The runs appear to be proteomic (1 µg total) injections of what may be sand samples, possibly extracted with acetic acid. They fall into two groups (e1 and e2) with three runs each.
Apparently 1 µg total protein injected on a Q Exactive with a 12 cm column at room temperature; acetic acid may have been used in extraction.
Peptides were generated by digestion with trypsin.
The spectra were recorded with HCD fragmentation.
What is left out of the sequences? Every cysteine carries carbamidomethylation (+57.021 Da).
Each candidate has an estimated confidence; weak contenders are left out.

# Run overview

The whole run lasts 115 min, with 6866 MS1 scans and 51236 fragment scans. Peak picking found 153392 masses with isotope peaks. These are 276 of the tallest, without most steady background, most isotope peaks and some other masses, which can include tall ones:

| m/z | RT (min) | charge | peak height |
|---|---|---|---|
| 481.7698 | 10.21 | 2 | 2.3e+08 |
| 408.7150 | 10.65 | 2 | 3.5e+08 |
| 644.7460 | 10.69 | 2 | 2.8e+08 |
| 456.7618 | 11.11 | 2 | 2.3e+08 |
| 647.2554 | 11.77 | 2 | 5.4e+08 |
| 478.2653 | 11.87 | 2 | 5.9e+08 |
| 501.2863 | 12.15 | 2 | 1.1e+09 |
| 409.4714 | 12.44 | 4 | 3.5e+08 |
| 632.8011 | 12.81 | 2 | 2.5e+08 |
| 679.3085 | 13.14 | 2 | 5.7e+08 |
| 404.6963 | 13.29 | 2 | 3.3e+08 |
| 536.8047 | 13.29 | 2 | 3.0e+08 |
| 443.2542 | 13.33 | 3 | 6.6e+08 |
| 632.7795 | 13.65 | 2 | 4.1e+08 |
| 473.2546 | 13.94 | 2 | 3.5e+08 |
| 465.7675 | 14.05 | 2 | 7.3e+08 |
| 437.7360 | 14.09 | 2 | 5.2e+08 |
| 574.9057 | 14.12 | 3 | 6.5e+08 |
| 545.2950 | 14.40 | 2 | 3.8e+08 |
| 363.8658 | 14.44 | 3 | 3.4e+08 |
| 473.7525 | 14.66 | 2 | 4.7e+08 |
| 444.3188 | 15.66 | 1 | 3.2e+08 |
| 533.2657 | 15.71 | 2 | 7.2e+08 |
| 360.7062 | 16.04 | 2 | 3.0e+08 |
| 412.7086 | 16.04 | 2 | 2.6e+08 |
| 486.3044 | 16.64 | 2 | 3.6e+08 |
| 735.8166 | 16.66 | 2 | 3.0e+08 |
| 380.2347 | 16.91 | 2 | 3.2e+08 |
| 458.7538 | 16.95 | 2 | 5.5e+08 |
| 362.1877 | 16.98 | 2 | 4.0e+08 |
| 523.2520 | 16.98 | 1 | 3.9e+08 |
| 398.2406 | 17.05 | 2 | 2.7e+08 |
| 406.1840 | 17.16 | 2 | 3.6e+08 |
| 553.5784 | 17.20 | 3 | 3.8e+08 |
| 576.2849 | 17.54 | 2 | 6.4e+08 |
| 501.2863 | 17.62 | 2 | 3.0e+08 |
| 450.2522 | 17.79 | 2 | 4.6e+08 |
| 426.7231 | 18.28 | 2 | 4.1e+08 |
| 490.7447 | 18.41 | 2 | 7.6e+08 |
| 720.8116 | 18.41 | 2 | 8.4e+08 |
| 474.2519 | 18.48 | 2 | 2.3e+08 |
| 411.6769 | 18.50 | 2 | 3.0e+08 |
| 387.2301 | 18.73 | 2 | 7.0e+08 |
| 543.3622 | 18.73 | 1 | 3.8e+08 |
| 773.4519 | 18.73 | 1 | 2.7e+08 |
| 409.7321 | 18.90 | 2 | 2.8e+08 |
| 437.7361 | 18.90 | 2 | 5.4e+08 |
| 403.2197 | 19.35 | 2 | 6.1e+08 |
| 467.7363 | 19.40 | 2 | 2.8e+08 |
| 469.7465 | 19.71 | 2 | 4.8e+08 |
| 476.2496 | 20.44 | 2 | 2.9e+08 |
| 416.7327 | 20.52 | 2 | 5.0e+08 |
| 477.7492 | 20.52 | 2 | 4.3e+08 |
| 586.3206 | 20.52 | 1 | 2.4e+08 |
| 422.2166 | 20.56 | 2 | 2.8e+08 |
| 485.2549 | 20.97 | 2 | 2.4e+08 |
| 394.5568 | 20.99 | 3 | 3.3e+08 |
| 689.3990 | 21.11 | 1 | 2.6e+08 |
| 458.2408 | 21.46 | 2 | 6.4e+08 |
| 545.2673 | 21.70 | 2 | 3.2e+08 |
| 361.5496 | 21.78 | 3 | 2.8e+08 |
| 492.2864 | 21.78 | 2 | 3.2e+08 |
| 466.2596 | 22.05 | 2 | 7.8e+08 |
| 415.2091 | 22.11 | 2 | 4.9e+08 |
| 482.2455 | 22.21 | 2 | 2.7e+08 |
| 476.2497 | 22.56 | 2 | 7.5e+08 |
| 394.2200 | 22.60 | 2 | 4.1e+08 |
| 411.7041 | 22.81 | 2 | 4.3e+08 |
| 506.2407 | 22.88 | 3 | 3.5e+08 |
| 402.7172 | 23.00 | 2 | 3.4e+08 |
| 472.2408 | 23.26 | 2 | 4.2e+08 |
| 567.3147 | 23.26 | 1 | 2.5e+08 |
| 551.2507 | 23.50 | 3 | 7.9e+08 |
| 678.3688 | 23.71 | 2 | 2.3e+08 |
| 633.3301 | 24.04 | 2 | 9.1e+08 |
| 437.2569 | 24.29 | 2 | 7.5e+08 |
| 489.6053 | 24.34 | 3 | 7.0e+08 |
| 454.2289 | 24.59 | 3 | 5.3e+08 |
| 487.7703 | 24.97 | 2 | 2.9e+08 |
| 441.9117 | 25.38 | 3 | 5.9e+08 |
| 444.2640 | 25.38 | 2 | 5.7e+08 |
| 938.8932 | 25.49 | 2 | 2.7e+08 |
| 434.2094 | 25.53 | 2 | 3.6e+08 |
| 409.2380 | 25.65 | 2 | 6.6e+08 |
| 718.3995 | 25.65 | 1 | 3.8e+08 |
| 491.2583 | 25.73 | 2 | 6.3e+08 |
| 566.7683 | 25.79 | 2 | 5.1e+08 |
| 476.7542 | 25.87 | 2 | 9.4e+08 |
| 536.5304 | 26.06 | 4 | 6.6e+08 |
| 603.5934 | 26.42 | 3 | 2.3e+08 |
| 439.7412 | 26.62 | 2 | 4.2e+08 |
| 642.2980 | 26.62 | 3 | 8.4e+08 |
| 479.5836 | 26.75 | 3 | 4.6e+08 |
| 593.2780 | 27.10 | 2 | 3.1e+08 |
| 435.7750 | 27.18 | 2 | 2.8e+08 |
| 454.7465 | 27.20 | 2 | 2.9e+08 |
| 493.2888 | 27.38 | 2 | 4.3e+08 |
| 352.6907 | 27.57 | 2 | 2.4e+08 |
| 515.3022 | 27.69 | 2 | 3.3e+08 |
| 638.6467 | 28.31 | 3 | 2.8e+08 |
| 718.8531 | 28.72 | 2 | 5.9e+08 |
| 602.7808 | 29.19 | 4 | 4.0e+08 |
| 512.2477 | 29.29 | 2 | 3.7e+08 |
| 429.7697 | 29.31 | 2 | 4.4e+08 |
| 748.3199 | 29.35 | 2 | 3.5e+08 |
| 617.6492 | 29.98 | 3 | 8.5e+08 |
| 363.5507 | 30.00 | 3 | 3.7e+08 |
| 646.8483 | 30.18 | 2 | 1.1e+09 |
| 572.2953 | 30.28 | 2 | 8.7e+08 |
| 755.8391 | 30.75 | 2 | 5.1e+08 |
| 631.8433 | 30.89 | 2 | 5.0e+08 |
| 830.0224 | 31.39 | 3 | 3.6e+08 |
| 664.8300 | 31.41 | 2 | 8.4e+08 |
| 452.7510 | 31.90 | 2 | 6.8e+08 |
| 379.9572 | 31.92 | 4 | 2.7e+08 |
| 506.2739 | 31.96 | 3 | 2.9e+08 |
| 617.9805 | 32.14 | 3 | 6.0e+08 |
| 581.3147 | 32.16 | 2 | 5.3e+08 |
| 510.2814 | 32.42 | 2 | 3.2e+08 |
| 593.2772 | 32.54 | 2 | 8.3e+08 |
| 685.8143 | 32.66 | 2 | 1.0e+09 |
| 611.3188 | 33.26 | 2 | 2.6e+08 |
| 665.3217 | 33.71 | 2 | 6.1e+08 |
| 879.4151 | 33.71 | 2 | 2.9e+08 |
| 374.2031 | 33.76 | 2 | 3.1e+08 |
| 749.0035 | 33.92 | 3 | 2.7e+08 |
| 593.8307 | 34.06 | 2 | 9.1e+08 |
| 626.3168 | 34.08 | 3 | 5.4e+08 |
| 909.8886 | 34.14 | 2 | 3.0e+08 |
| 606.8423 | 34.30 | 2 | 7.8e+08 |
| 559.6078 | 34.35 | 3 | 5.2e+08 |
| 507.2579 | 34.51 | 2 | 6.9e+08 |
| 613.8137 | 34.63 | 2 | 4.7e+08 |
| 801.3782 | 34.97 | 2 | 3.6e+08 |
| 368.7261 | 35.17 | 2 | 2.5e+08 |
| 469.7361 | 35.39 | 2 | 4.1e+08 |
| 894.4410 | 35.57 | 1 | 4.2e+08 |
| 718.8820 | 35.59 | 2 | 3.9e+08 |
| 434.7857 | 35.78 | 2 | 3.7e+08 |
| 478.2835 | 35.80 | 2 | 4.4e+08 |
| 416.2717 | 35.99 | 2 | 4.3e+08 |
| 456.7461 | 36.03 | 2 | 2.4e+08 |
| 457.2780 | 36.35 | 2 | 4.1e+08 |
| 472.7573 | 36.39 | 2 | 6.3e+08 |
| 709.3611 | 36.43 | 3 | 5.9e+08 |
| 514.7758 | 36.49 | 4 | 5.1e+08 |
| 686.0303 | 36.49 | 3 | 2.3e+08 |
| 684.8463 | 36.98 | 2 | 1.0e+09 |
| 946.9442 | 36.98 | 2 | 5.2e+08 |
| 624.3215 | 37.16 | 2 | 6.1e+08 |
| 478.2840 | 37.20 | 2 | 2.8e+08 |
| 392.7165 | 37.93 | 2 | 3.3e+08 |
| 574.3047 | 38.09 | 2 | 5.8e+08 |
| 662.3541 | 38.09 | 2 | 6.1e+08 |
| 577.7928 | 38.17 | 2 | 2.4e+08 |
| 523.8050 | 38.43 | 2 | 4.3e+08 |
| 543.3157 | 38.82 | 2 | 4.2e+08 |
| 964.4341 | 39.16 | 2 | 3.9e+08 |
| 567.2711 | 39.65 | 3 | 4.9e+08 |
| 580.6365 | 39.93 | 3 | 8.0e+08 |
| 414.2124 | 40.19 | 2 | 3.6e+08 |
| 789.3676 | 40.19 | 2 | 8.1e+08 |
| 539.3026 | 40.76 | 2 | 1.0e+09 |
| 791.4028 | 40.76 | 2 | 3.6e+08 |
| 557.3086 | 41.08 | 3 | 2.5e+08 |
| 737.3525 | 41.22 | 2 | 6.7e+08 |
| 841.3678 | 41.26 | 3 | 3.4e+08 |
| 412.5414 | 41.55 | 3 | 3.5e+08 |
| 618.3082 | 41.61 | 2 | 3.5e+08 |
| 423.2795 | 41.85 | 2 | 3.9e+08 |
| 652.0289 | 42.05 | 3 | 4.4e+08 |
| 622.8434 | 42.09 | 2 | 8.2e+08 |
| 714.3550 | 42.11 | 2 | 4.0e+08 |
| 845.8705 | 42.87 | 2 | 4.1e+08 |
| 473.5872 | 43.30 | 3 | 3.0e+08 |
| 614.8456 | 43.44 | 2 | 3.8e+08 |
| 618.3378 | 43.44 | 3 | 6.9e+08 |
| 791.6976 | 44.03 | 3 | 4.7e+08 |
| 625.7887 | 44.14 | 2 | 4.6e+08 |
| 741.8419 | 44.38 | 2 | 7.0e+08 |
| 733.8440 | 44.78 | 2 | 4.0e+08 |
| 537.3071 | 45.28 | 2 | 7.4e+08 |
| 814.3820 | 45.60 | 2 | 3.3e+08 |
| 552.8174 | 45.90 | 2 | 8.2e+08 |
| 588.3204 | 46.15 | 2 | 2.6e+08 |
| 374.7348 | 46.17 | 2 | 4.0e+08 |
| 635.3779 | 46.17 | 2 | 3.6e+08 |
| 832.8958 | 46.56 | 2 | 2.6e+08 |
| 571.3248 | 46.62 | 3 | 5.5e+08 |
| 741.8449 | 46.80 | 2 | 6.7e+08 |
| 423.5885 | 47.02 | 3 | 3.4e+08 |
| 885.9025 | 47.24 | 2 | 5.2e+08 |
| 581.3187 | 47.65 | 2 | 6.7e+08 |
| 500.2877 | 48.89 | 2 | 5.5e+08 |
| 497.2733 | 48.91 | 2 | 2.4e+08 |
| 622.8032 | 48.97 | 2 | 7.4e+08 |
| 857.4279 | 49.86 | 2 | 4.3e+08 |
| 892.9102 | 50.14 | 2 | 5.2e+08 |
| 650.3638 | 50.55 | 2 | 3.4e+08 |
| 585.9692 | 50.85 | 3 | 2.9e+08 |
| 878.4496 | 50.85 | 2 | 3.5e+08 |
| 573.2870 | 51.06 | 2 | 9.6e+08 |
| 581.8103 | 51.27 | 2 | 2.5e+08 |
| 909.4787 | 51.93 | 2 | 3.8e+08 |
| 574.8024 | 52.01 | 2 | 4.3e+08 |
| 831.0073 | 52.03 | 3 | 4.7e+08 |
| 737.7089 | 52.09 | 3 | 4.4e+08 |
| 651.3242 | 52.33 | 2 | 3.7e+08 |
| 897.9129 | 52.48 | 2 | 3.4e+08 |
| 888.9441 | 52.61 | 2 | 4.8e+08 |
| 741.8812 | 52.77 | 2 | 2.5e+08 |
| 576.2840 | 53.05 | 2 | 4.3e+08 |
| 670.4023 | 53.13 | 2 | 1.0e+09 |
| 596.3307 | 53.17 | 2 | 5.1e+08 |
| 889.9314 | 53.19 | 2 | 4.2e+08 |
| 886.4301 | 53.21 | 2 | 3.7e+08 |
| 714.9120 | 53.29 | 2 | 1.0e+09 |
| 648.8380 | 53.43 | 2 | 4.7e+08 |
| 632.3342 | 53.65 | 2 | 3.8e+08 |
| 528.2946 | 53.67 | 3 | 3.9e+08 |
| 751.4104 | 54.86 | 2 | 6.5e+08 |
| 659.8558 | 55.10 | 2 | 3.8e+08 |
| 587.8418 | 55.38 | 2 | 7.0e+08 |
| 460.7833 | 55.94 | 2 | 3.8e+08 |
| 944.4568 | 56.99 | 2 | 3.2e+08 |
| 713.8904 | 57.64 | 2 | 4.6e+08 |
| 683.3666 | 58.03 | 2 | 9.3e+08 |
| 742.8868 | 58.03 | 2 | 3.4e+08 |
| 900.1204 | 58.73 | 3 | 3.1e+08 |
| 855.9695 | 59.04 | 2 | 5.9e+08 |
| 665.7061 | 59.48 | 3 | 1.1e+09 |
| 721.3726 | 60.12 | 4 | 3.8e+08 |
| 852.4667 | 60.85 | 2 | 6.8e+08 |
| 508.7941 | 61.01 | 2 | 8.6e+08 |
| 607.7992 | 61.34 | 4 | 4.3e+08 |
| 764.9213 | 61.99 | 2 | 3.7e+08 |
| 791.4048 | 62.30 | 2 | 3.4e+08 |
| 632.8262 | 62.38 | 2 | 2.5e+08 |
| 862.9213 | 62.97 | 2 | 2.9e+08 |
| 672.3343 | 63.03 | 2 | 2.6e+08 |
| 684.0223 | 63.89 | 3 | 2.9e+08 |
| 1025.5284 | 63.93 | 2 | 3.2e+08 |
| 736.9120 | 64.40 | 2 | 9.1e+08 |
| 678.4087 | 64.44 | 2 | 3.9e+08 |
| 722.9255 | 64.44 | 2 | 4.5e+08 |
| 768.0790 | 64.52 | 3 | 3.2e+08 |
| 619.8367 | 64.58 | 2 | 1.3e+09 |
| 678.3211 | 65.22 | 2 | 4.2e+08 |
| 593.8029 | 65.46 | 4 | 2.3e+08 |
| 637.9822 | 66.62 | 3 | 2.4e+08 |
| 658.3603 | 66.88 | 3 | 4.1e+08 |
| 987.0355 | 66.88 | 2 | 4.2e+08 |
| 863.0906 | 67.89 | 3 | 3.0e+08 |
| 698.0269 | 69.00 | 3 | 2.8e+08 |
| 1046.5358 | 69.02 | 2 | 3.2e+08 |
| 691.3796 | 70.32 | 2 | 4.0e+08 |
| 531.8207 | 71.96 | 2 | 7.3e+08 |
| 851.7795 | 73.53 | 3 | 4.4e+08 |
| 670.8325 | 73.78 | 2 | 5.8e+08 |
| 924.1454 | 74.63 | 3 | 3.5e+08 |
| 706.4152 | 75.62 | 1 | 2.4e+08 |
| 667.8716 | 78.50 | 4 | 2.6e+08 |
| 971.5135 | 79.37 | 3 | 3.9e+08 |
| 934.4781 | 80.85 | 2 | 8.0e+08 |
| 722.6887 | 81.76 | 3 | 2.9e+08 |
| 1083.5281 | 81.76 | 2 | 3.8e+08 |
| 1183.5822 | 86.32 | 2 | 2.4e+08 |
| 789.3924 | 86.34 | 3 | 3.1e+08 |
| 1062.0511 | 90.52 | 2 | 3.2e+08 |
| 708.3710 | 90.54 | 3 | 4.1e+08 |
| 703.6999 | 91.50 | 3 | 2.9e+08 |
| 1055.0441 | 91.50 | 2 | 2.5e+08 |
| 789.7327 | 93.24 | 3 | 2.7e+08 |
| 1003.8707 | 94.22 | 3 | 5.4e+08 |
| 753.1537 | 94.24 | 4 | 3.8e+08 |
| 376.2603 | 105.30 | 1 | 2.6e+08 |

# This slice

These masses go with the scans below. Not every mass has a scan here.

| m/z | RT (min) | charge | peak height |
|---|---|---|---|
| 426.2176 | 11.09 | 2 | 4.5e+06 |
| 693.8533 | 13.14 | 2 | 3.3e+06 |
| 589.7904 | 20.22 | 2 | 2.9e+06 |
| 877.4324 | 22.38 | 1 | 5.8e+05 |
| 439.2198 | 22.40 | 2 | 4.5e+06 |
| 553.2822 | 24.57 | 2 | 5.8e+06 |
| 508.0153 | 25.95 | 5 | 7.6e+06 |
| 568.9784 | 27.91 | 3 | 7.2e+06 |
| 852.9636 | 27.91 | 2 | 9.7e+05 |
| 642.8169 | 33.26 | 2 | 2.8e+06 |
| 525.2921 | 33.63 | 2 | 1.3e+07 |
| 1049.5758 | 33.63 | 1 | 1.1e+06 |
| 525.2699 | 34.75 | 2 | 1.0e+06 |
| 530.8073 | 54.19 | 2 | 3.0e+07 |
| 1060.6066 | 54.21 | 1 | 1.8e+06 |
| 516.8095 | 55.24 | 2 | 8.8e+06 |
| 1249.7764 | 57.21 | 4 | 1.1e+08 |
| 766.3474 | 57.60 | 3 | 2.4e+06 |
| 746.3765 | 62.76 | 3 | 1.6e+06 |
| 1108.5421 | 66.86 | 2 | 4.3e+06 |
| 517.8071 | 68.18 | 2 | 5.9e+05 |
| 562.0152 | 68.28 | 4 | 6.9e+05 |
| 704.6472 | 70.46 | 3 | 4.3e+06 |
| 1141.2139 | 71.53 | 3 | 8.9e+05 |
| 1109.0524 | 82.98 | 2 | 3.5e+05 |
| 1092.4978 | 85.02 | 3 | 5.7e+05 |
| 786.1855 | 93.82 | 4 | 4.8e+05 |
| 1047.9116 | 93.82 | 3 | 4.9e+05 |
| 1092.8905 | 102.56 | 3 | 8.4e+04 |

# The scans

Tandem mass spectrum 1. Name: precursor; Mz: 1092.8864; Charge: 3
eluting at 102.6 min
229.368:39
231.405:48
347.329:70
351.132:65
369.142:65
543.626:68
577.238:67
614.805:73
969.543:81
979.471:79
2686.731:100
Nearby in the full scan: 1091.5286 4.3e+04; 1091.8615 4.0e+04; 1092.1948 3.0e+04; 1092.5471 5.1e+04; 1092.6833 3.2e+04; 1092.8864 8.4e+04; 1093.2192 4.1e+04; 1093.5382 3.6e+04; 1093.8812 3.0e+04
Best candidate: IPAGISMLSVEQEVEGDDTLVLDAVLMSDTK isolated at M+1
Confidence in the match: tentative
Fragment ions: {"b10": 969.543, "y9": 979.471}

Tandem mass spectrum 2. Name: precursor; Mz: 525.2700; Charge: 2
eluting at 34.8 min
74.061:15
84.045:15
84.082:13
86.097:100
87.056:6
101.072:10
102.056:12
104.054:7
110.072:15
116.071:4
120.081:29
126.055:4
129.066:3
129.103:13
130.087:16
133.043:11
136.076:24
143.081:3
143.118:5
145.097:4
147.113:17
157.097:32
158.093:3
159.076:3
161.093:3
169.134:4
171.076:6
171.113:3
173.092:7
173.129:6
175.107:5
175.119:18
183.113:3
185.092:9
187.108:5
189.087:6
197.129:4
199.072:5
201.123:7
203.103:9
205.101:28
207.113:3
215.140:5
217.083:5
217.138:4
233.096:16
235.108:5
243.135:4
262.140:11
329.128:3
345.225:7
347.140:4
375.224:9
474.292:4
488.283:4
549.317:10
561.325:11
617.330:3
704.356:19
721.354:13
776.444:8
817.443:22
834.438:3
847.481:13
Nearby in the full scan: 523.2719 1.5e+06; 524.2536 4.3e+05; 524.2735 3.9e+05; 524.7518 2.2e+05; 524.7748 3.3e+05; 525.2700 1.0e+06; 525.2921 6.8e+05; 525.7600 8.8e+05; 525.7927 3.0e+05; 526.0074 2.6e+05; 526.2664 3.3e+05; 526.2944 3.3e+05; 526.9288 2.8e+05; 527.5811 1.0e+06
Best candidate: TMLSEELAR
Confidence in the match: firm
Fragment ions: {"imm. L/I": 86.097, "a2": 205.101, "y7": 817.443, "y6": 704.356, "y1": 175.119, "b2": 233.096, "imm. E-H2O": 84.045, "a1": 74.061, "imm. E": 102.056, "imm. M": 104.054, "y4": 488.283, "y5": 617.330, "y1-NH3": 158.093}
Further peaks fit a co-eluting peptide: TTAGGIGFAVR (2+), giving b2 203.103, y3 345.225, y5 549.317, y8 776.444, y9 847.481

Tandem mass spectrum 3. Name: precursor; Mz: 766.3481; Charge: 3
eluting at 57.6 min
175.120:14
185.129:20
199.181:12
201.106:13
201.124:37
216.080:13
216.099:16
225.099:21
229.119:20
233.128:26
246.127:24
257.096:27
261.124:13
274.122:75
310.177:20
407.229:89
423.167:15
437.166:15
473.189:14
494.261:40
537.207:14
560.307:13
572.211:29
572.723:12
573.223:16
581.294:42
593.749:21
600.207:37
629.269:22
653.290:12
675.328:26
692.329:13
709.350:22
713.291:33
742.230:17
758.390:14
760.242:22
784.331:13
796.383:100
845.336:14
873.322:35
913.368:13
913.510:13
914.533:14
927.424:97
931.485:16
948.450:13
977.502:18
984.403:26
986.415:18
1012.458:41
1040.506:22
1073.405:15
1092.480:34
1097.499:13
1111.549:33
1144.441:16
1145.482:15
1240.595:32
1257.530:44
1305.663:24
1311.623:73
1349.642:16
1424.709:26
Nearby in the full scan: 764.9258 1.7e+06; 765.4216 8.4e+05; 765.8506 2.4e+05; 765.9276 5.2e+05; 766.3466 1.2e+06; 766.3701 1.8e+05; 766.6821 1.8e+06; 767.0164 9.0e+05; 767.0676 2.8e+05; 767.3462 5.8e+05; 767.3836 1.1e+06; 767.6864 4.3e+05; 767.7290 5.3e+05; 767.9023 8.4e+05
Best candidate: ICMEDSHIAEAIMSQSSPYK
Confidence in the match: firm
Fragment ions: {"y7": 796.383, "y8": 927.424, "y3": 407.229, "b2": 274.122, "y12": 1311.623, "b11": 1257.530, "y5": 581.294, "y18 2+": 1012.458, "y4": 494.261, "b7": 873.322, "y19 2+": 1092.480, "y10": 1111.549, "y11": 1240.595, "int. PY-CO": 233.128, "y13": 1424.709, "a2": 246.127, "y9": 1040.506, "y6": 709.350, "b11 2+": 629.269, "b10 2+": 593.749, "int. SH": 225.099, "y2": 310.177, "int. IA": 185.129, "b8": 986.415, "int. SQ": 216.099, "b7 2+": 437.166, "int. PY": 261.124, "y6-NH3": 692.329}

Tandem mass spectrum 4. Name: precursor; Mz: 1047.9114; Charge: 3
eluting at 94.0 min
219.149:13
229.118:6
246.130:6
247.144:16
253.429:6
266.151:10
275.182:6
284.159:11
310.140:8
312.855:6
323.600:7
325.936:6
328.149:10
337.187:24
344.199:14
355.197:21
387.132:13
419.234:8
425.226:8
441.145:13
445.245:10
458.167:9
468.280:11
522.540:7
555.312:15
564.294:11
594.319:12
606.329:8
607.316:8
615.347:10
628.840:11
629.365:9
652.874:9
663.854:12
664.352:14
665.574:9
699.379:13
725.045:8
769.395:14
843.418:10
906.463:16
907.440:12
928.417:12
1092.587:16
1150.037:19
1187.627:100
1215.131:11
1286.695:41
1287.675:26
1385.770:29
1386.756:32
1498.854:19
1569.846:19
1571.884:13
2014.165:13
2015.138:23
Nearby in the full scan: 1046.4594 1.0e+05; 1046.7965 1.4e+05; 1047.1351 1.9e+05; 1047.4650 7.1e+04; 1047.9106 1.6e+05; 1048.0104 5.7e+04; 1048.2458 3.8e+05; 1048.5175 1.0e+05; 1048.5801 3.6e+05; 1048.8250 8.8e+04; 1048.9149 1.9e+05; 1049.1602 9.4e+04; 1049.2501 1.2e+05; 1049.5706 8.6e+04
Best candidate: VFPVSAISPTEPIYAAIVVPAIHYTMGGLK
Confidence in the match: good
Fragment ions: {"y11": 1187.627, "y12": 1286.695, "y13": 1385.770, "int. PVSA": 355.197, "y14": 1498.854, "y8": 906.463, "b2": 247.144, "int. PVSAIS": 555.312, "y7": 769.395, "b3": 344.199, "a2": 219.149, "y11 2+": 594.319, "int. PVS": 284.159, "int. PVS-H2O": 266.151, "int. PIYA": 445.245, "int. PIYAAI": 629.365, "y6": 606.329, "int. IYAA": 419.234}

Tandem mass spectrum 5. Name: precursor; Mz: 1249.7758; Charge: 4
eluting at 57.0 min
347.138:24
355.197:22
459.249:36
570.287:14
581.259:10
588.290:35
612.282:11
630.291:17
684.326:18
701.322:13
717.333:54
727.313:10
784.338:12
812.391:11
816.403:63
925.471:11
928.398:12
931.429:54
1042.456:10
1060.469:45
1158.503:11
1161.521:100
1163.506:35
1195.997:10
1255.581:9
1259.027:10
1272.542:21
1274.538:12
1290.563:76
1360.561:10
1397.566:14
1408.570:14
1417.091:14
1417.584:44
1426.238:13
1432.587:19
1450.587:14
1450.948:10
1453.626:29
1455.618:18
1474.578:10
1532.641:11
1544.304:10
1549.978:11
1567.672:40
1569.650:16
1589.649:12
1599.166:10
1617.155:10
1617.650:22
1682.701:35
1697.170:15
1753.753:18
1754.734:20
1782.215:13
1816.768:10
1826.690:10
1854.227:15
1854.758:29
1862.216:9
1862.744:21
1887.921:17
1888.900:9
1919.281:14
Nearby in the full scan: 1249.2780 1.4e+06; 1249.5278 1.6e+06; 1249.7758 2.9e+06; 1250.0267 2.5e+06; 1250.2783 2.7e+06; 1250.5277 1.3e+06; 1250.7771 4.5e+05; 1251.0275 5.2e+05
Best candidate: not identified

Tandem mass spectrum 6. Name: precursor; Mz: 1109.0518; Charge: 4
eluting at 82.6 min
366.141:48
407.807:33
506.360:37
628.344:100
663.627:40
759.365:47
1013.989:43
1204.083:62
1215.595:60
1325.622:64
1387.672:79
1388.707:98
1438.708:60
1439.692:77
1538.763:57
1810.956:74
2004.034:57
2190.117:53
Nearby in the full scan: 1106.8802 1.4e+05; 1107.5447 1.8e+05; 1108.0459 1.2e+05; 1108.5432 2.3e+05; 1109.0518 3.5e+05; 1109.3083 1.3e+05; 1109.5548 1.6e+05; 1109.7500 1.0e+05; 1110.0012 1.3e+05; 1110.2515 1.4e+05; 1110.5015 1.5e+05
Best candidate: none found

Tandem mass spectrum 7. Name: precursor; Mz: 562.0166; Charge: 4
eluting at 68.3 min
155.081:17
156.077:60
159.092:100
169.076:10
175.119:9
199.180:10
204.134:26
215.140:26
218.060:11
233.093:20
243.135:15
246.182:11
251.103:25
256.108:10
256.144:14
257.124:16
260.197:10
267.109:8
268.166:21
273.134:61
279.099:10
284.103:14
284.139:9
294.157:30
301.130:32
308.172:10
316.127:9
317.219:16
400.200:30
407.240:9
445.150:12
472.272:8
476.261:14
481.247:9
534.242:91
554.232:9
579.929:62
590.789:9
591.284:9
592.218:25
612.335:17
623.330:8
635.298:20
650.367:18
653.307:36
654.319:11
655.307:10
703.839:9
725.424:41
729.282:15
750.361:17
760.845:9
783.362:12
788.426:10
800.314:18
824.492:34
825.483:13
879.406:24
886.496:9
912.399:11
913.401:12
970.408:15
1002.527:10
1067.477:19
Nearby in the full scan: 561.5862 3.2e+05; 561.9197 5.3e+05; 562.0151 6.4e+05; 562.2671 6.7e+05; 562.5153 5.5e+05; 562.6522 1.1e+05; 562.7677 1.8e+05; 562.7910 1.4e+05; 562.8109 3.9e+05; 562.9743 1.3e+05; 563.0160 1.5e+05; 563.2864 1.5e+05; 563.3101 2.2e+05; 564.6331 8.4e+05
Best candidate: VGHLMDPWELPGLAHFCEH
Confidence in the match: firm
Fragment ions: {"imm. W": 159.092, "y9 2+": 534.242, "y1": 156.077, "b6": 653.307, "b3": 294.157, "y4": 592.218, "int. LPG": 268.166, "b6-H2O": 635.298, "y9": 1067.477, "y6": 800.314, "b7": 750.361, "y5": 729.282, "int. PGLAH": 476.261, "y3": 445.150, "y7": 913.401, "b17 3+": 654.319, "int. GHL": 308.172, "y11 2+": 655.307, "y10 2+": 590.789, "b4": 407.240, "y2-H2O": 267.109, "int. PGLAHF": 623.330}

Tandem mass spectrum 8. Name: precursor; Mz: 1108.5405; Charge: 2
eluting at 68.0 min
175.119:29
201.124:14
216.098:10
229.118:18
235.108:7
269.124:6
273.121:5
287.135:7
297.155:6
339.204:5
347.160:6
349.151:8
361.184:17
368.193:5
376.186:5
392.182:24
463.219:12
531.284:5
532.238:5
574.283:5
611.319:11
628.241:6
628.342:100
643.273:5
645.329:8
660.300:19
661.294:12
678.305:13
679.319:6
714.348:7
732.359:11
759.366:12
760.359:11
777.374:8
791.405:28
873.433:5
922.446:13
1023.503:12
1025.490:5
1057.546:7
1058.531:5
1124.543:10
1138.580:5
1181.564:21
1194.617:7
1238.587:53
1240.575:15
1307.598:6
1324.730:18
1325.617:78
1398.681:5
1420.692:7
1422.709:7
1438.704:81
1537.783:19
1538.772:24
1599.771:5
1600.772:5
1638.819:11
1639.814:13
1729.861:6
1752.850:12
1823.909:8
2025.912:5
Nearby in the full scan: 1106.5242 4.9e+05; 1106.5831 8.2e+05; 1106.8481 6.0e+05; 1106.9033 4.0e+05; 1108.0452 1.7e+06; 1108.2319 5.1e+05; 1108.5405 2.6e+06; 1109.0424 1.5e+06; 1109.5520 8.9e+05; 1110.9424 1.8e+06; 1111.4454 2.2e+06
Best candidate: unknown
Part of the spectrum fits: DLYANTVLSGGTTMYPGIADR (2+), giving y1 175.119, b2 229.118, y3 361.184, b3 392.182, b4 463.219, y6 628.342, b6 678.305, b7 777.374, y7 791.405, y8 922.446, y10 1124.543, y11 1181.564, y12 1238.587, y13 1325.617, y14 1438.704, y16 1638.819, y17 1752.850

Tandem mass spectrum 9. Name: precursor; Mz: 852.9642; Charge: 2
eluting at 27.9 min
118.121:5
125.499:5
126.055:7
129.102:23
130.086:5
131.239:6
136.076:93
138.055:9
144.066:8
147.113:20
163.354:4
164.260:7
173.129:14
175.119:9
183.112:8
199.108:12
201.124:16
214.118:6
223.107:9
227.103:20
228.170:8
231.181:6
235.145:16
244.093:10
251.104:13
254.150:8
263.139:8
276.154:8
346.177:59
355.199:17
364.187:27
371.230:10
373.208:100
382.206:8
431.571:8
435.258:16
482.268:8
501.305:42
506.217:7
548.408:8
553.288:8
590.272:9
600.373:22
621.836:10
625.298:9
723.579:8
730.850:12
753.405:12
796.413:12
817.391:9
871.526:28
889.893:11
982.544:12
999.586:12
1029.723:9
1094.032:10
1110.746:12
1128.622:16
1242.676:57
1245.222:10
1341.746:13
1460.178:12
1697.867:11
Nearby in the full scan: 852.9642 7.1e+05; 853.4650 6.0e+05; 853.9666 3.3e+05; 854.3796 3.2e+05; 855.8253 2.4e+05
Best candidate: ISYVNEQGTIVKPEK
Confidence in the match: firm
Fragment ions: {"y3": 373.208, "imm. Y": 136.076, "b3-H2O": 346.177, "y11": 1242.676, "y4": 501.305, "y8": 871.526, "b3": 364.187, "y1-H2O": 129.102, "y5": 600.373, "int. PE": 227.103, "y1": 147.113, "y3-H2O": 355.199, "b2": 201.124, "int. YV-CO": 235.145, "y10": 1128.622, "a2": 173.129, "int. SY": 251.104, "y12": 1341.746, "y14 2+": 796.413, "y9": 999.586, "int. PE-CO": 199.108, "int. GTIV": 371.230, "y11 2+": 621.836, "int. NE": 244.093, "int. SY-CO": 223.107, "int. VK": 228.170, "b2-H2O": 183.112, "int. YV": 263.139, "y2": 276.154, "int. VN": 214.118, "y1-NH3": 130.086}

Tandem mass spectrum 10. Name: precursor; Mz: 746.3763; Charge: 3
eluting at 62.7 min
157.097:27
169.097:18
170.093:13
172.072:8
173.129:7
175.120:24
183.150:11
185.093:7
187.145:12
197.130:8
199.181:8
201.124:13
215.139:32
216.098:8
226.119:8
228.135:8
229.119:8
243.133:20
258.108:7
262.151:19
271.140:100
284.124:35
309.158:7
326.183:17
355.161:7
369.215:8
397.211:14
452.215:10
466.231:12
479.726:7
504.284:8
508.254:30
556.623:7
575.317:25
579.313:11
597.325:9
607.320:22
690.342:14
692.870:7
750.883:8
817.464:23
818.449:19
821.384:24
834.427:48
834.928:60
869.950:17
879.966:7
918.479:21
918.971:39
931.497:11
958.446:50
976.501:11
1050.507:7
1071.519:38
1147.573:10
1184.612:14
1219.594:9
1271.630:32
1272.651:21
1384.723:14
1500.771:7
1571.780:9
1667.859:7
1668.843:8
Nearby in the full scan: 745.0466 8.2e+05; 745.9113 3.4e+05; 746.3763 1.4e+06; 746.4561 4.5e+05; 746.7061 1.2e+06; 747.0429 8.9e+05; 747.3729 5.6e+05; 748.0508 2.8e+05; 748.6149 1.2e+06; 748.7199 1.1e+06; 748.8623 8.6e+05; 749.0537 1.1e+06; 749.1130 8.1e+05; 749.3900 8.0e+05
Best candidate: GVNMPAPADISLIHMDAIESR
Confidence in the match: firm
Fragment ions: {"b3": 271.140, "y15 2+ iso1": 834.928, "y8": 958.446, "y15 2+": 834.427, "y9": 1071.519, "int. PAD": 284.124, "int. IE-CO": 215.139, "y11": 1271.630, "b2": 157.097, "y5": 575.317, "y1": 175.120, "y7": 821.384, "y17 2+": 918.479, "int. IE": 243.133, "y2": 262.151, "int. PA": 169.097, "y16 2+": 869.950, "y12": 1384.723, "int. PADI": 397.211, "y6": 690.342, "y10": 1184.612, "int. IS": 201.124, "int. PAPAD": 452.215, "int. PADISL": 597.325, "int. DI": 229.119, "y4": 504.284, "y12 2+": 692.870, "int. APAD": 355.161, "y15": 1667.859, "int. IS-CO": 173.129, "y8 2+": 479.726}

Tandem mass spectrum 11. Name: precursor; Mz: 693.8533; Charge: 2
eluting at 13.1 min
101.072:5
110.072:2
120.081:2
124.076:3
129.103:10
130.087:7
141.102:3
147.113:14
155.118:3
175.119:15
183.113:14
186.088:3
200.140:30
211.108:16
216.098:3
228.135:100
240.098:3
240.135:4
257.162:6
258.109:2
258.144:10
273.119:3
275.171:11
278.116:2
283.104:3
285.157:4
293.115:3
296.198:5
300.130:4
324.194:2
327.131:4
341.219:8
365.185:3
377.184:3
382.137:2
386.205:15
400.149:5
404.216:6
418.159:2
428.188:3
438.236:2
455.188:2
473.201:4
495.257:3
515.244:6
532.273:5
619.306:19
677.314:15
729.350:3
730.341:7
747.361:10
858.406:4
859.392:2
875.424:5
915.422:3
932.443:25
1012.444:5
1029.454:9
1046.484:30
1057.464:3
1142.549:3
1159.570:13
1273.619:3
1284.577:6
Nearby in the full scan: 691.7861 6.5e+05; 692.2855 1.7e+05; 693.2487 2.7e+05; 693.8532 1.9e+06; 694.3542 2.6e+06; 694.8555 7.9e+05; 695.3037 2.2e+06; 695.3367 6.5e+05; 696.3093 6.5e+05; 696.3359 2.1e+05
Best candidate: ININGQQSQEQK
Confidence in the match: firm
Fragment ions: {"b2": 228.135, "a2": 200.140, "y9": 1046.484, "y8": 932.443, "y5": 619.306, "b2-NH3": 211.108, "y3-H2O": 386.205, "y1": 147.113, "y10": 1159.570, "y2": 275.171, "y1-H2O": 129.103, "y2-NH3": 258.144, "y6": 747.361, "y9-NH3": 1029.454, "b3": 341.219, "y1-NH3": 130.087, "y6-NH3": 730.341, "y3": 404.216, "y4-NH3": 515.244, "y2-H2O": 257.162, "y7": 875.424, "y4": 532.273, "imm. Q": 101.072, "int. NGQ": 300.130, "int. ING": 285.157, "int. QSQE": 473.201, "y8-NH3": 915.422, "int. GQ": 186.088, "int. QS": 216.098, "y10-NH3": 1142.549, "y11": 1273.619, "y6-H2O": 729.350, "int. NGQQ": 428.188, "b5-NH3": 495.257, "int. QE-H2O": 240.098, "int. QE": 258.109, "b3-NH3": 324.194, "b4-NH3": 438.236}

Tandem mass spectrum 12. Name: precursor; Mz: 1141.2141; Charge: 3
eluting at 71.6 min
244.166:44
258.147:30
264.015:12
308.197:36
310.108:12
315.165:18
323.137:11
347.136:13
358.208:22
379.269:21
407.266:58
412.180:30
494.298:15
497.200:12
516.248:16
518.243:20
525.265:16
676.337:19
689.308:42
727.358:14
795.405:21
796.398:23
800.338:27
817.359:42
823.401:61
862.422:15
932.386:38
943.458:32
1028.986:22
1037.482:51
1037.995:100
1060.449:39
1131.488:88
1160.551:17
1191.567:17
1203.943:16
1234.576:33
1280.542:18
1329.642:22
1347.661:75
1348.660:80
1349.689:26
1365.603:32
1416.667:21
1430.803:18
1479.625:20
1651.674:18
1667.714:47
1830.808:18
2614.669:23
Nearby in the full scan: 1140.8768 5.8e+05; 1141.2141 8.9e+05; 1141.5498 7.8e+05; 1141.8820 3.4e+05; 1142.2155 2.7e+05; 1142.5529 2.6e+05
Best candidate: SGIFPTGYPNAELPPLVSTNSFAQDQGNCNPK isolated at M+1
Confidence in the match: good
Fragment ions: {"y10": 1131.488, "b13 iso1": 1348.660, "b13": 1347.661, "b8": 823.401, "int. PPLV": 407.266, "y19 2+": 1037.482, "y15": 1667.714, "y2": 244.166, "y6": 689.308, "y7": 817.359, "y9": 1060.449, "y8": 932.386, "int. LPP": 308.197, "b12": 1234.576, "y12": 1365.603, "int. PNAE": 412.180, "b3": 258.147, "y7-NH3": 800.338, "y3": 358.208, "b13-H2O": 1329.642, "y19-NH3 2+": 1028.986, "a8": 795.405, "y4": 518.243, "y13": 1479.625, "int. PNAEL": 525.265, "int. PTGYP": 516.248, "int. PPLVS": 494.298}

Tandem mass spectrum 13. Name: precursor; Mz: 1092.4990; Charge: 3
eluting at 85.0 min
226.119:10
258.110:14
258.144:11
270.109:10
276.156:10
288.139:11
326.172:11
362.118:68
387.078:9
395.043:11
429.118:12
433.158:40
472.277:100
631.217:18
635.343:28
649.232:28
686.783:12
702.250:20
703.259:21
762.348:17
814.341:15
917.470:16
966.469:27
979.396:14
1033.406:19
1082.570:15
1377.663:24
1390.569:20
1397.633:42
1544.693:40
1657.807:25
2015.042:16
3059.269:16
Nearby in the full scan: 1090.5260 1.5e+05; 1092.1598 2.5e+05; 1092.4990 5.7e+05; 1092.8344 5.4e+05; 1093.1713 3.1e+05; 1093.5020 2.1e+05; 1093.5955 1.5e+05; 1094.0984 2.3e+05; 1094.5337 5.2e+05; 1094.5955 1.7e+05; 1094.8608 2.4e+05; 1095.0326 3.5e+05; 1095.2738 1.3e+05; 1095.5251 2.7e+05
Best candidate: unknown

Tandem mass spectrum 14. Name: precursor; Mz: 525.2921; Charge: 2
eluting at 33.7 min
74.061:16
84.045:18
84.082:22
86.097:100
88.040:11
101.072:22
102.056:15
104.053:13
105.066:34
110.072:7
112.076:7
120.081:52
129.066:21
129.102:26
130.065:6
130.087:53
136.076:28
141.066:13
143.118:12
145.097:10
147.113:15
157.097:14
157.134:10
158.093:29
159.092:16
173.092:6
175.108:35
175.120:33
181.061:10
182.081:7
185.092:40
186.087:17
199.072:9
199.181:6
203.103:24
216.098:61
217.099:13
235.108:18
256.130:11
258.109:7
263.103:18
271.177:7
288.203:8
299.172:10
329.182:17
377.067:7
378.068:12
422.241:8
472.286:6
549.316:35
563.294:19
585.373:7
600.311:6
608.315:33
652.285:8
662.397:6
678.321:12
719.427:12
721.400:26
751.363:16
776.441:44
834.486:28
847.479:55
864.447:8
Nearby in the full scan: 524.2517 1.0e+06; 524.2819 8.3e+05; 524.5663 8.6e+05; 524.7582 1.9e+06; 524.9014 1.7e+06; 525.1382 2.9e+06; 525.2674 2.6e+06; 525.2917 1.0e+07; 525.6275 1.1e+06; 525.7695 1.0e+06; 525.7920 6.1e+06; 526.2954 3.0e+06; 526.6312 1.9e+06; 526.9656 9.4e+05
Best candidate: TTAGGIGFAVR
Confidence in the match: firm
Fragment ions: {"imm. L/I": 86.097, "y9": 847.479, "imm. F": 120.081, "y8": 776.441, "b2-H2O": 185.092, "a2": 175.108, "y5": 549.316, "y1": 175.120, "y1-NH3": 158.093, "b2": 203.103, "int. AGG": 186.087, "a1": 74.061, "y7": 719.427, "b3-H2O": 256.130, "int. AGGI": 299.172, "y6": 662.397}

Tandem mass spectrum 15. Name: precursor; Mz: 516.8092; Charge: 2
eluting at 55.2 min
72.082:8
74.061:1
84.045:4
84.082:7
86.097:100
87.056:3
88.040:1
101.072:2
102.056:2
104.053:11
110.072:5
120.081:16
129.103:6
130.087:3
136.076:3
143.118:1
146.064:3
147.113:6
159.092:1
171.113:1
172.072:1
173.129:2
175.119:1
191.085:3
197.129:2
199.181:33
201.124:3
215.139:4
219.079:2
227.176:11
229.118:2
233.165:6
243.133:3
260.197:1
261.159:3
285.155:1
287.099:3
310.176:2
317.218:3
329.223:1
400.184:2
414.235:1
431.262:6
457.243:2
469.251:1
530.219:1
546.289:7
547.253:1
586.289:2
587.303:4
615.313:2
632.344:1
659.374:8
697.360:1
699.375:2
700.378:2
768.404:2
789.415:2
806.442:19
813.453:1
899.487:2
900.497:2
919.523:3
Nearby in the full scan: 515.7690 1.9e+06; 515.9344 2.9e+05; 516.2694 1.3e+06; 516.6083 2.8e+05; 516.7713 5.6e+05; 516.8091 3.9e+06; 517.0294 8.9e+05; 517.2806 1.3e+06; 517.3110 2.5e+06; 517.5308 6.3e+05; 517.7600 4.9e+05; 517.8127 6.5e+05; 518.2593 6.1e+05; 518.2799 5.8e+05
Best candidate: LLFLDNGIK
Confidence in the match: firm
Fragment ions: {"imm. L/I": 86.097, "a2": 199.181, "y7": 806.442, "imm. F": 120.081, "b2": 227.176, "y6": 659.374, "y5": 546.289, "imm. K-NH3": 84.082, "y1": 147.113, "y1-H2O": 129.103, "int. LF-CO": 233.165, "y4": 431.262, "imm. N": 87.056, "y1-NH3": 130.087, "int. LF": 261.159, "int. LD-CO": 201.124, "int. DNG": 287.099, "y8": 919.523, "y3": 317.218, "int. LDNG": 400.184, "y7-NH3": 789.415, "int. LD": 229.118, "b6-NH3": 699.375, "int. NGI": 285.155, "int. NG": 172.072, "int. GI-CO": 143.118, "y4-NH3": 414.235, "imm. D": 88.040, "y2": 260.197, "int. GI": 171.113}
Further peaks fit a co-eluting peptide: KLETDINQLEIALDHANK (4+), giving y4 469.251, b5 587.303, y6 697.360, y7 768.404

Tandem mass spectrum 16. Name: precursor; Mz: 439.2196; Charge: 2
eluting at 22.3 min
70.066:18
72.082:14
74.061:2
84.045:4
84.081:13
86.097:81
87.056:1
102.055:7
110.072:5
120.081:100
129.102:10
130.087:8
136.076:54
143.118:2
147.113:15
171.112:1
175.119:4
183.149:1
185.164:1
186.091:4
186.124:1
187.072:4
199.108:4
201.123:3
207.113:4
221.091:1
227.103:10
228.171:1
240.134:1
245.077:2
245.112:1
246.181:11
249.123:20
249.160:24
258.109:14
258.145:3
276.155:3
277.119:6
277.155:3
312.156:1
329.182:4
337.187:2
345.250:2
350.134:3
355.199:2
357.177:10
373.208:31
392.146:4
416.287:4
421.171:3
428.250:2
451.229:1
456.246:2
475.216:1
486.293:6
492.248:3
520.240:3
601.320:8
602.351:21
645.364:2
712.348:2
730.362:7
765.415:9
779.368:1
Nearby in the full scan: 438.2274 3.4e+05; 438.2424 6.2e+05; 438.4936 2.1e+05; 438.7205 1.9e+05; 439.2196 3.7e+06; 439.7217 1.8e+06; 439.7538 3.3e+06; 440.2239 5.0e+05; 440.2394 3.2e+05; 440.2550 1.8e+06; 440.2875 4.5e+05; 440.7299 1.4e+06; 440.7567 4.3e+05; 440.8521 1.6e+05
Best candidate: FEDLPEK
Confidence in the match: firm
Fragment ions: {"imm. F": 120.081, "imm. L/I": 86.097, "y3": 373.208, "a2": 249.123, "imm. P": 70.066, "y1": 147.113, "imm. K-NH3": 84.081, "y1-H2O": 129.102, "int. PE": 227.103, "y5": 601.320, "y1-NH3": 130.087, "imm. E": 102.055, "y6": 730.362, "b2": 277.119, "y4": 486.293, "b3": 392.146, "int. PE-CO": 199.108, "imm. E-H2O": 84.045, "y2": 276.155, "y2-H2O": 258.145, "y6-H2O": 712.348, "int. ED": 245.077, "y3-H2O": 355.199}
Further peaks fit a co-eluting peptide: LYGEAVVK (2+), giving y2 246.181, b2 277.155, y3 345.250, y4 416.287, y6 602.351, y7 765.415

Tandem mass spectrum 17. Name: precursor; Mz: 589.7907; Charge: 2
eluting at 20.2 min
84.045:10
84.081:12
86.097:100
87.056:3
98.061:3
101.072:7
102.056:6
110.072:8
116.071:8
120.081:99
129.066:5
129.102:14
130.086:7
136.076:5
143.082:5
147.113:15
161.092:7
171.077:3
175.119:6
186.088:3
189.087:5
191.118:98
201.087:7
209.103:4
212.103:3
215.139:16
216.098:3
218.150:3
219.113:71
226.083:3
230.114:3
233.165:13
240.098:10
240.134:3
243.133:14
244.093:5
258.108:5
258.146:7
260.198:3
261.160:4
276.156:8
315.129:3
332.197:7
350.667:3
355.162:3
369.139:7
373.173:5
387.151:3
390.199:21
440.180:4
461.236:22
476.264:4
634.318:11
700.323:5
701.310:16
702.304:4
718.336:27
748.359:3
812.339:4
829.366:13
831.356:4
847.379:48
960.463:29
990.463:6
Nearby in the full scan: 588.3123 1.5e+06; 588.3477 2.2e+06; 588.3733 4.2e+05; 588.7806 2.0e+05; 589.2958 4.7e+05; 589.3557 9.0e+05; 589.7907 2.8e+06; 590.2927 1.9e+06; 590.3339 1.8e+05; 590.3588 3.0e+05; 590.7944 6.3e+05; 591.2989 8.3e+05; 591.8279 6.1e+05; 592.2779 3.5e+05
Best candidate: AFIEQEANEK
Confidence in the match: firm
Fragment ions: {"imm. L/I": 86.097, "imm. F": 120.081, "a2": 191.118, "b2": 219.113, "y7": 847.379, "y8": 960.463, "b6": 718.336, "b4": 461.236, "y3": 390.199, "int. IE-CO": 215.139, "b6-NH3": 701.310, "y1": 147.113, "int. IE": 243.133, "y1-H2O": 129.102, "int. FI-CO": 233.165, "y7-H2O": 829.366, "imm. K-NH3": 84.081, "imm. E-H2O": 84.045, "int. EQ-H2O": 240.098, "y2": 276.156, "y2-H2O": 258.146, "b3": 332.197, "y1-NH3": 130.086, "int. EQE-H2O": 369.139, "int. EA": 201.087, "imm. Q": 101.072, "imm. E": 102.056, "int. EQ": 258.108, "int. NE": 244.093, "b6-H2O": 700.323, "y3-NH3": 373.173, "int. FI": 261.160, "y6-H2O 2+": 350.667, "int. EAN": 315.129, "int. EQ-CO": 230.114, "int. NE-H2O": 226.083, "int. AN": 186.088, "int. EQE": 387.151, "int. NE-CO": 216.098, "imm. N": 87.056}

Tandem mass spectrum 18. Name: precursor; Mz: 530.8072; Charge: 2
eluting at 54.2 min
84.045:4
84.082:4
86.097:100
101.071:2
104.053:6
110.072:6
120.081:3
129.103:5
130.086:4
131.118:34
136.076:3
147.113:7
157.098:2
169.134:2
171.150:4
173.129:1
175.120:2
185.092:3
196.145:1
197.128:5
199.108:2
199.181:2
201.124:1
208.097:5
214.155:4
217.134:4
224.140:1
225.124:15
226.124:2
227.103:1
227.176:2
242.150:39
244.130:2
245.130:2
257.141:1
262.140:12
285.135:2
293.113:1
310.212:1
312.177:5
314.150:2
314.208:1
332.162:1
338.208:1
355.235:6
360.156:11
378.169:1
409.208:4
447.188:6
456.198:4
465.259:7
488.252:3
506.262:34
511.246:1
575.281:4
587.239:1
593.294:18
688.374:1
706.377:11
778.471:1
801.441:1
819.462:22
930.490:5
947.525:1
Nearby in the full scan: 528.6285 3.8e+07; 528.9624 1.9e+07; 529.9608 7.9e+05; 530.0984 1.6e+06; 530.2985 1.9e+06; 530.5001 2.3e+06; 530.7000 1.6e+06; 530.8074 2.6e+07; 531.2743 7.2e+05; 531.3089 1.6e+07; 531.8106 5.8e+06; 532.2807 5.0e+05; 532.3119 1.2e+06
Best candidate: LQLLSPFDK
Confidence in the match: firm
Fragment ions: {"imm. L/I": 86.097, "b2": 242.150, "y4": 506.262, "y7": 819.462, "y5": 593.294, "b2-NH3": 225.124, "y2": 262.140, "int. PFD": 360.156, "y6": 706.377, "y8-H2O 2+": 465.259, "y1": 147.113, "int. SPFD": 447.188, "b3": 355.235, "y1-H2O": 129.103, "y8-NH3": 930.490, "a2": 214.155, "int. PF-CO": 217.134, "y3": 409.208, "y5-H2O": 575.281, "imm. Q-NH3": 84.045, "y1-NH3": 130.086, "imm. K-NH3": 84.082, "imm. F": 120.081, "int. SP": 185.092, "y4-H2O": 488.252, "int. LL-CO": 199.181, "imm. Q": 101.071, "int. LL": 227.176, "int. SP-CO": 157.098, "int. PF": 245.130, "int. SPF-H2O": 314.150, "y2-H2O": 244.130, "int. LS": 201.124, "int. SPF": 332.162, "y6-H2O": 688.374, "b3-NH3": 338.208, "y8": 947.525, "int. LLS": 314.208, "int. LS-CO": 173.129, "b2-H2O": 224.140}

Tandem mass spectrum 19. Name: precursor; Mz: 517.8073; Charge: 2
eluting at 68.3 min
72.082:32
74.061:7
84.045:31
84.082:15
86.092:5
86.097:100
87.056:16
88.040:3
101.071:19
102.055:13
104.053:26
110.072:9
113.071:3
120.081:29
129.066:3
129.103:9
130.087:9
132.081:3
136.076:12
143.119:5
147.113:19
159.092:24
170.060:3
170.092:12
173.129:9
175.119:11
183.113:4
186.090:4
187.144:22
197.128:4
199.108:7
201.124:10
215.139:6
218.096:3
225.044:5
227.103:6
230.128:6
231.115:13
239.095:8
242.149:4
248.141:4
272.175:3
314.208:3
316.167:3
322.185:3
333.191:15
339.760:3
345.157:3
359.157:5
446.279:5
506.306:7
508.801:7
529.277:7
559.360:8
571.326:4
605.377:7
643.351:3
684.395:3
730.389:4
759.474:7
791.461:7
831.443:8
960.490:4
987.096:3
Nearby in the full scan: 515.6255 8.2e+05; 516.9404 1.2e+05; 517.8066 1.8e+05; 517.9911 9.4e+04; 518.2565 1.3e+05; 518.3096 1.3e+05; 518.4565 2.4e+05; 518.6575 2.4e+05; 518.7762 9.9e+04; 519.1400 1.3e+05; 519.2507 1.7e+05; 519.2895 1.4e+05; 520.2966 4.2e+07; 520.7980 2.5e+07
Best candidate: QFSLLLWK
Confidence in the match: good
Fragment ions: {"imm. L/I": 86.097, "imm. Q-NH3": 84.045, "imm. F": 120.081, "imm. W": 159.092, "y1": 147.113, "a1": 101.071, "y2": 333.191, "imm. K-NH3": 84.082, "y1-H2O": 129.103, "y1-NH3": 130.087, "y4": 559.360, "parent-H2O 2+": 508.801, "y6": 759.474, "y3": 446.279, "a2": 248.141, "b5-H2O": 571.326, "b6-H2O": 684.395, "b3-H2O": 345.157, "y2-NH3": 316.167, "int. SLL": 314.208}

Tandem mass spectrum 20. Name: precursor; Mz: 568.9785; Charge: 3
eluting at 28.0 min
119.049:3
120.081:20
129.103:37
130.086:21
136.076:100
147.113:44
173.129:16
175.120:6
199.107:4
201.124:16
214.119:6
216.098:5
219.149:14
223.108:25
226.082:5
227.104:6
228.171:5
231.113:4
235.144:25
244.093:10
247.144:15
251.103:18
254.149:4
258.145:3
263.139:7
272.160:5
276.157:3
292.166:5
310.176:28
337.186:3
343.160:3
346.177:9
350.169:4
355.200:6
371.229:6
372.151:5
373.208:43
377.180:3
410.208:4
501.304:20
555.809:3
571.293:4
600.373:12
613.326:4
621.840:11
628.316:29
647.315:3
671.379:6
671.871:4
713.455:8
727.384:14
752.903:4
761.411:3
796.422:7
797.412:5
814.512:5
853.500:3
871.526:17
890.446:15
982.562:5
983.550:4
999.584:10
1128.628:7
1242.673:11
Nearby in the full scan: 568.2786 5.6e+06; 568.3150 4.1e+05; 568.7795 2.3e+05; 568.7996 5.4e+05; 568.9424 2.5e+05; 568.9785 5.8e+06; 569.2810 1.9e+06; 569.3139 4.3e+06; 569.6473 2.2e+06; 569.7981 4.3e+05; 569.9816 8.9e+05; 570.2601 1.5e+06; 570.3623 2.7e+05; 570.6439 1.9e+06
Same neutral mass as scan 9, at another charge and at about the same time. Recurring here: scan 9's y4, y5, y8, y9, y10, y11, y11 2+ and y14 2+.
Best candidate: ISYVNEQGTIVKPEK
Confidence in the match: firm
Fragment ions: {"imm. Y": 136.076, "y1": 147.113, "y3": 373.208, "y1-H2O": 129.103, "int. SY-CO": 223.108, "int. YV-CO": 235.144, "y1-NH3": 130.086, "y4": 501.304, "int. SY": 251.103, "y8": 871.526, "a2": 173.129, "b2": 201.124, "y5": 600.373, "y11 2+": 621.840, "y11": 1242.673, "int. NE": 244.093, "y9": 999.584, "b3-H2O": 346.177, "y6": 713.455, "y14 2+": 796.422, "int. YV": 263.139, "y10": 1128.628, "y12 2+": 671.379, "int. VN": 214.119, "y3-H2O": 355.200, "int. GTIV": 371.229, "int. PE": 227.104, "y7": 814.512, "int. NEQ": 372.151, "int. NE-CO": 216.098, "y9-NH3": 982.562, "int. NE-H2O": 226.082, "int. VK": 228.171, "int. GTI": 272.160, "int. GTI-H2O": 254.149, "int. PE-CO": 199.107, "y13 2+": 752.903, "y11-NH3 2+": 613.326, "int. SYV": 350.169, "int. VNE": 343.160, "y10-H2O 2+": 555.809, "int. YVN": 377.180, "y2-H2O": 258.145, "y2": 276.157}

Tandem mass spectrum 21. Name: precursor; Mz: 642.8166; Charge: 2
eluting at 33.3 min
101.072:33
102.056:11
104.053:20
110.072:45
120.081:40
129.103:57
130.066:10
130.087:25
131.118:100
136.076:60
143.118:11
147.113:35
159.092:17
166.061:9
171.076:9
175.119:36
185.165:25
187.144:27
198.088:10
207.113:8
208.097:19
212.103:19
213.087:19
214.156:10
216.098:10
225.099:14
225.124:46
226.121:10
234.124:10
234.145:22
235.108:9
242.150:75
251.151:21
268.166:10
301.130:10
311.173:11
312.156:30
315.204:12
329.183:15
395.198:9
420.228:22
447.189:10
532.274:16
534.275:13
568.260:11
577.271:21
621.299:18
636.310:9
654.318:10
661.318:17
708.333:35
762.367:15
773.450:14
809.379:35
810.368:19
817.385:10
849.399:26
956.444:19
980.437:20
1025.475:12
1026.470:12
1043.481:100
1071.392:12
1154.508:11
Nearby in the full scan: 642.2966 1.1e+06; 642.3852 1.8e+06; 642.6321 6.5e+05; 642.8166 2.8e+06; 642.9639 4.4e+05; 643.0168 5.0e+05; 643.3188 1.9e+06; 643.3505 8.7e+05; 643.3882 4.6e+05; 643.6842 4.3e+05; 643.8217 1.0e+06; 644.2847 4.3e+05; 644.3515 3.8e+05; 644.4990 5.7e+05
Best candidate: IQSFTSSNWSK
Confidence in the match: firm
Fragment ions: {"y9": 1043.481, "b2": 242.150, "y1-H2O": 129.103, "b2-NH3": 225.124, "imm. F": 120.081, "y1": 147.113, "y6": 708.333, "y7": 809.379, "imm. Q": 101.072, "b3-NH3": 312.156, "y1-NH3": 130.087, "y3": 420.228, "y2": 234.145, "y10-H2O 2+": 577.271, "y8": 956.444, "y5": 621.299, "imm. W": 159.092, "b3": 329.183, "y9-H2O iso1": 1026.470, "y9-H2O": 1025.475, "y10-NH3": 1154.508, "b3-H2O": 311.173, "int. QS-H2O": 198.088, "a2": 214.156, "int. QS": 216.098, "int. NW": 301.130, "int. SF": 235.108, "int. SF-CO": 207.113}

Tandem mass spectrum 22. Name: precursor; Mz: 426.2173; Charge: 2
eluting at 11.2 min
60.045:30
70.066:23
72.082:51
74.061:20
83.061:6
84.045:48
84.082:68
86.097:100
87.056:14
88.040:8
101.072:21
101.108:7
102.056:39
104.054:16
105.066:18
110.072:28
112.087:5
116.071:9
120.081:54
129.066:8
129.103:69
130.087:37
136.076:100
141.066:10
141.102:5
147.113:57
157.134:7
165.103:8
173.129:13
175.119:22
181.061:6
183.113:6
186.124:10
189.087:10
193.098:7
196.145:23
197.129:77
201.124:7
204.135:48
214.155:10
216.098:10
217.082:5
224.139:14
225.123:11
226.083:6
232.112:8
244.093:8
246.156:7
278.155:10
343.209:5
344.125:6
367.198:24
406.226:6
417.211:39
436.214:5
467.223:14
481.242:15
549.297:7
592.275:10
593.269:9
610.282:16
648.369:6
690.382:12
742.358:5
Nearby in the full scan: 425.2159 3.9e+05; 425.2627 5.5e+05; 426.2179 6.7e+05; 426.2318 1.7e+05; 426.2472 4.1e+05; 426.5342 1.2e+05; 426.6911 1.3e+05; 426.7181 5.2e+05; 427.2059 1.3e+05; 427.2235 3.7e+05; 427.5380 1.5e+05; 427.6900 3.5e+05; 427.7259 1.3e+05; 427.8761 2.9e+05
Best candidate: QLENYGK
Confidence in the match: good
Not ruled out: QIENYGK (speculative)
These differ only by I and L, which have the same mass.
Fragment ions under the best match: {"imm. Y": 136.076, "imm. L/I": 86.097, "y1-H2O": 129.103, "imm. K-NH3": 84.082, "y1": 147.113, "y2": 204.135, "imm. E-H2O": 84.045, "parent-H2O 2+": 417.211, "imm. E": 102.056, "y1-NH3": 130.087, "y3": 367.198, "a1": 101.072, "y5": 610.282, "y4": 481.242, "b4-H2O": 467.223, "b2-H2O": 224.139, "imm. N": 87.056, "b2-NH3": 225.123, "y5-H2O": 592.275, "a2": 214.155, "y2-H2O": 186.124, "imm. K": 101.108}

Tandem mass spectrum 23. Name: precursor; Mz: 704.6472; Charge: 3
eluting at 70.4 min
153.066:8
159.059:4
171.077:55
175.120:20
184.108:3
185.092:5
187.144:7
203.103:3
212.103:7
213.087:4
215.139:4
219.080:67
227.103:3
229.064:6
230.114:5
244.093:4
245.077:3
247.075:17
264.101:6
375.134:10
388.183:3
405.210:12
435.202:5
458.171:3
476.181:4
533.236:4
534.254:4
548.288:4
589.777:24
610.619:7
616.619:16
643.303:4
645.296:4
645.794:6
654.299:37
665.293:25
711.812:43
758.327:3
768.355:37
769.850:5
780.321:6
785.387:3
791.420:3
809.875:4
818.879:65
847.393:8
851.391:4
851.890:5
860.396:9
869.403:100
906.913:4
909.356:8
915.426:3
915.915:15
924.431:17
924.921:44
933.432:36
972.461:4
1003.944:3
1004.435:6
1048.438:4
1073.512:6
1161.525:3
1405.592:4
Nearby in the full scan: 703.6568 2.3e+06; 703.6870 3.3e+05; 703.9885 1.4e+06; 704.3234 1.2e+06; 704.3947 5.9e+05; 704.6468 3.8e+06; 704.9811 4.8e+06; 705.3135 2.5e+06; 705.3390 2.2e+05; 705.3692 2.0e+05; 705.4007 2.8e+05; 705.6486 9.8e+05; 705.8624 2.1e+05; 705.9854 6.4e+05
Best candidate: DMQTTIDELREDMETER
Confidence in the match: firm
Fragment ions: {"y14 2+": 869.403, "a2": 219.080, "y13 2+": 818.879, "y15-NH3 2+": 924.921, "y11 2+": 711.812, "y10 2+": 654.299, "y12 2+": 768.355, "y15 2+": 933.432, "y5": 665.293, "y9 2+": 589.777, "y1": 175.120, "y15-H2O 2+": 924.431, "b2": 247.075, "y3": 405.210, "b3": 375.134, "y14-H2O 2+": 860.396, "y7": 909.356, "int. QT-H2O": 212.103, "int. TI-CO": 187.144, "y10-H2O 2+ iso1": 645.794, "y6": 780.321, "b2-H2O": 229.064, "int. QT": 230.114, "int. TT-H2O": 185.092, "y8-NH3": 1048.438, "y8 2+": 533.236, "y11-NH3": 1405.592, "y10-H2O 2+": 645.296, "b4": 476.181, "y4": 534.254, "int. TI": 215.139, "y13-H2O 2+": 809.875, "int. DE": 245.077, "int. TT": 203.103, "b4-H2O": 458.171, "y9-NH3": 1161.525, "y3-NH3": 388.183}

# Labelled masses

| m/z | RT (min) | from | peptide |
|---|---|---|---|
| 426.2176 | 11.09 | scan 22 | QLENYGK |
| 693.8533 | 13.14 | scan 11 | ININGQQSQEQK |
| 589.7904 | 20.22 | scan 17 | AFIEQEANEK |
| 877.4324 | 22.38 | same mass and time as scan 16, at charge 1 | FEDLPEK |
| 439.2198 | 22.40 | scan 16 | FEDLPEK |
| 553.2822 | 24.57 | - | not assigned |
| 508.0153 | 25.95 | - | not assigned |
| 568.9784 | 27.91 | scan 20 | ISYVNEQGTIVKPEK |
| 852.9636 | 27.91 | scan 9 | ISYVNEQGTIVKPEK |
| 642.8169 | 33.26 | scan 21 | IQSFTSSNWSK |
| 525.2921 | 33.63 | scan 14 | TTAGGIGFAVR |
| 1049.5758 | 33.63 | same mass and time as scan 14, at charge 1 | TTAGGIGFAVR |
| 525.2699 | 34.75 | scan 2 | TMLSEELAR |
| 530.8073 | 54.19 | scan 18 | LQLLSPFDK |
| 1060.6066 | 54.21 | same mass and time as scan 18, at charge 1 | LQLLSPFDK |
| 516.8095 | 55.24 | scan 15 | LLFLDNGIK |
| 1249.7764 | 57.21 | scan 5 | not assigned |
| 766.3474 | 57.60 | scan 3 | ICMEDSHIAEAIMSQSSPYK |
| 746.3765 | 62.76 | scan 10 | GVNMPAPADISLIHMDAIESR |
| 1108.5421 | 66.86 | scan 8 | not assigned |
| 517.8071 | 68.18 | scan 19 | QFSLLLWK |
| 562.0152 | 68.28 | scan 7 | VGHLMDPWELPGLAHFCEH |
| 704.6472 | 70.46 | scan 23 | DMQTTIDELREDMETER |
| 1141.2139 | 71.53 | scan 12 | SGIFPTGYPNAELPPLVSTNSFAQDQGNCNPK isolated at M+1 |
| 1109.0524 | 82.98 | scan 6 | not assigned |
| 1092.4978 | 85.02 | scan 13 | not assigned |
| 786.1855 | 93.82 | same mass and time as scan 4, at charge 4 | VFPVSAISPTEPIYAAIVVPAIHYTMGGLK |
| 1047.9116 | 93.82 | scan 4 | VFPVSAISPTEPIYAAIVVPAIHYTMGGLK |
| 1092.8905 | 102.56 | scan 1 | IPAGISMLSVEQEVEGDDTLVLDAVLMSDTK isolated at M+1 (uncertain) |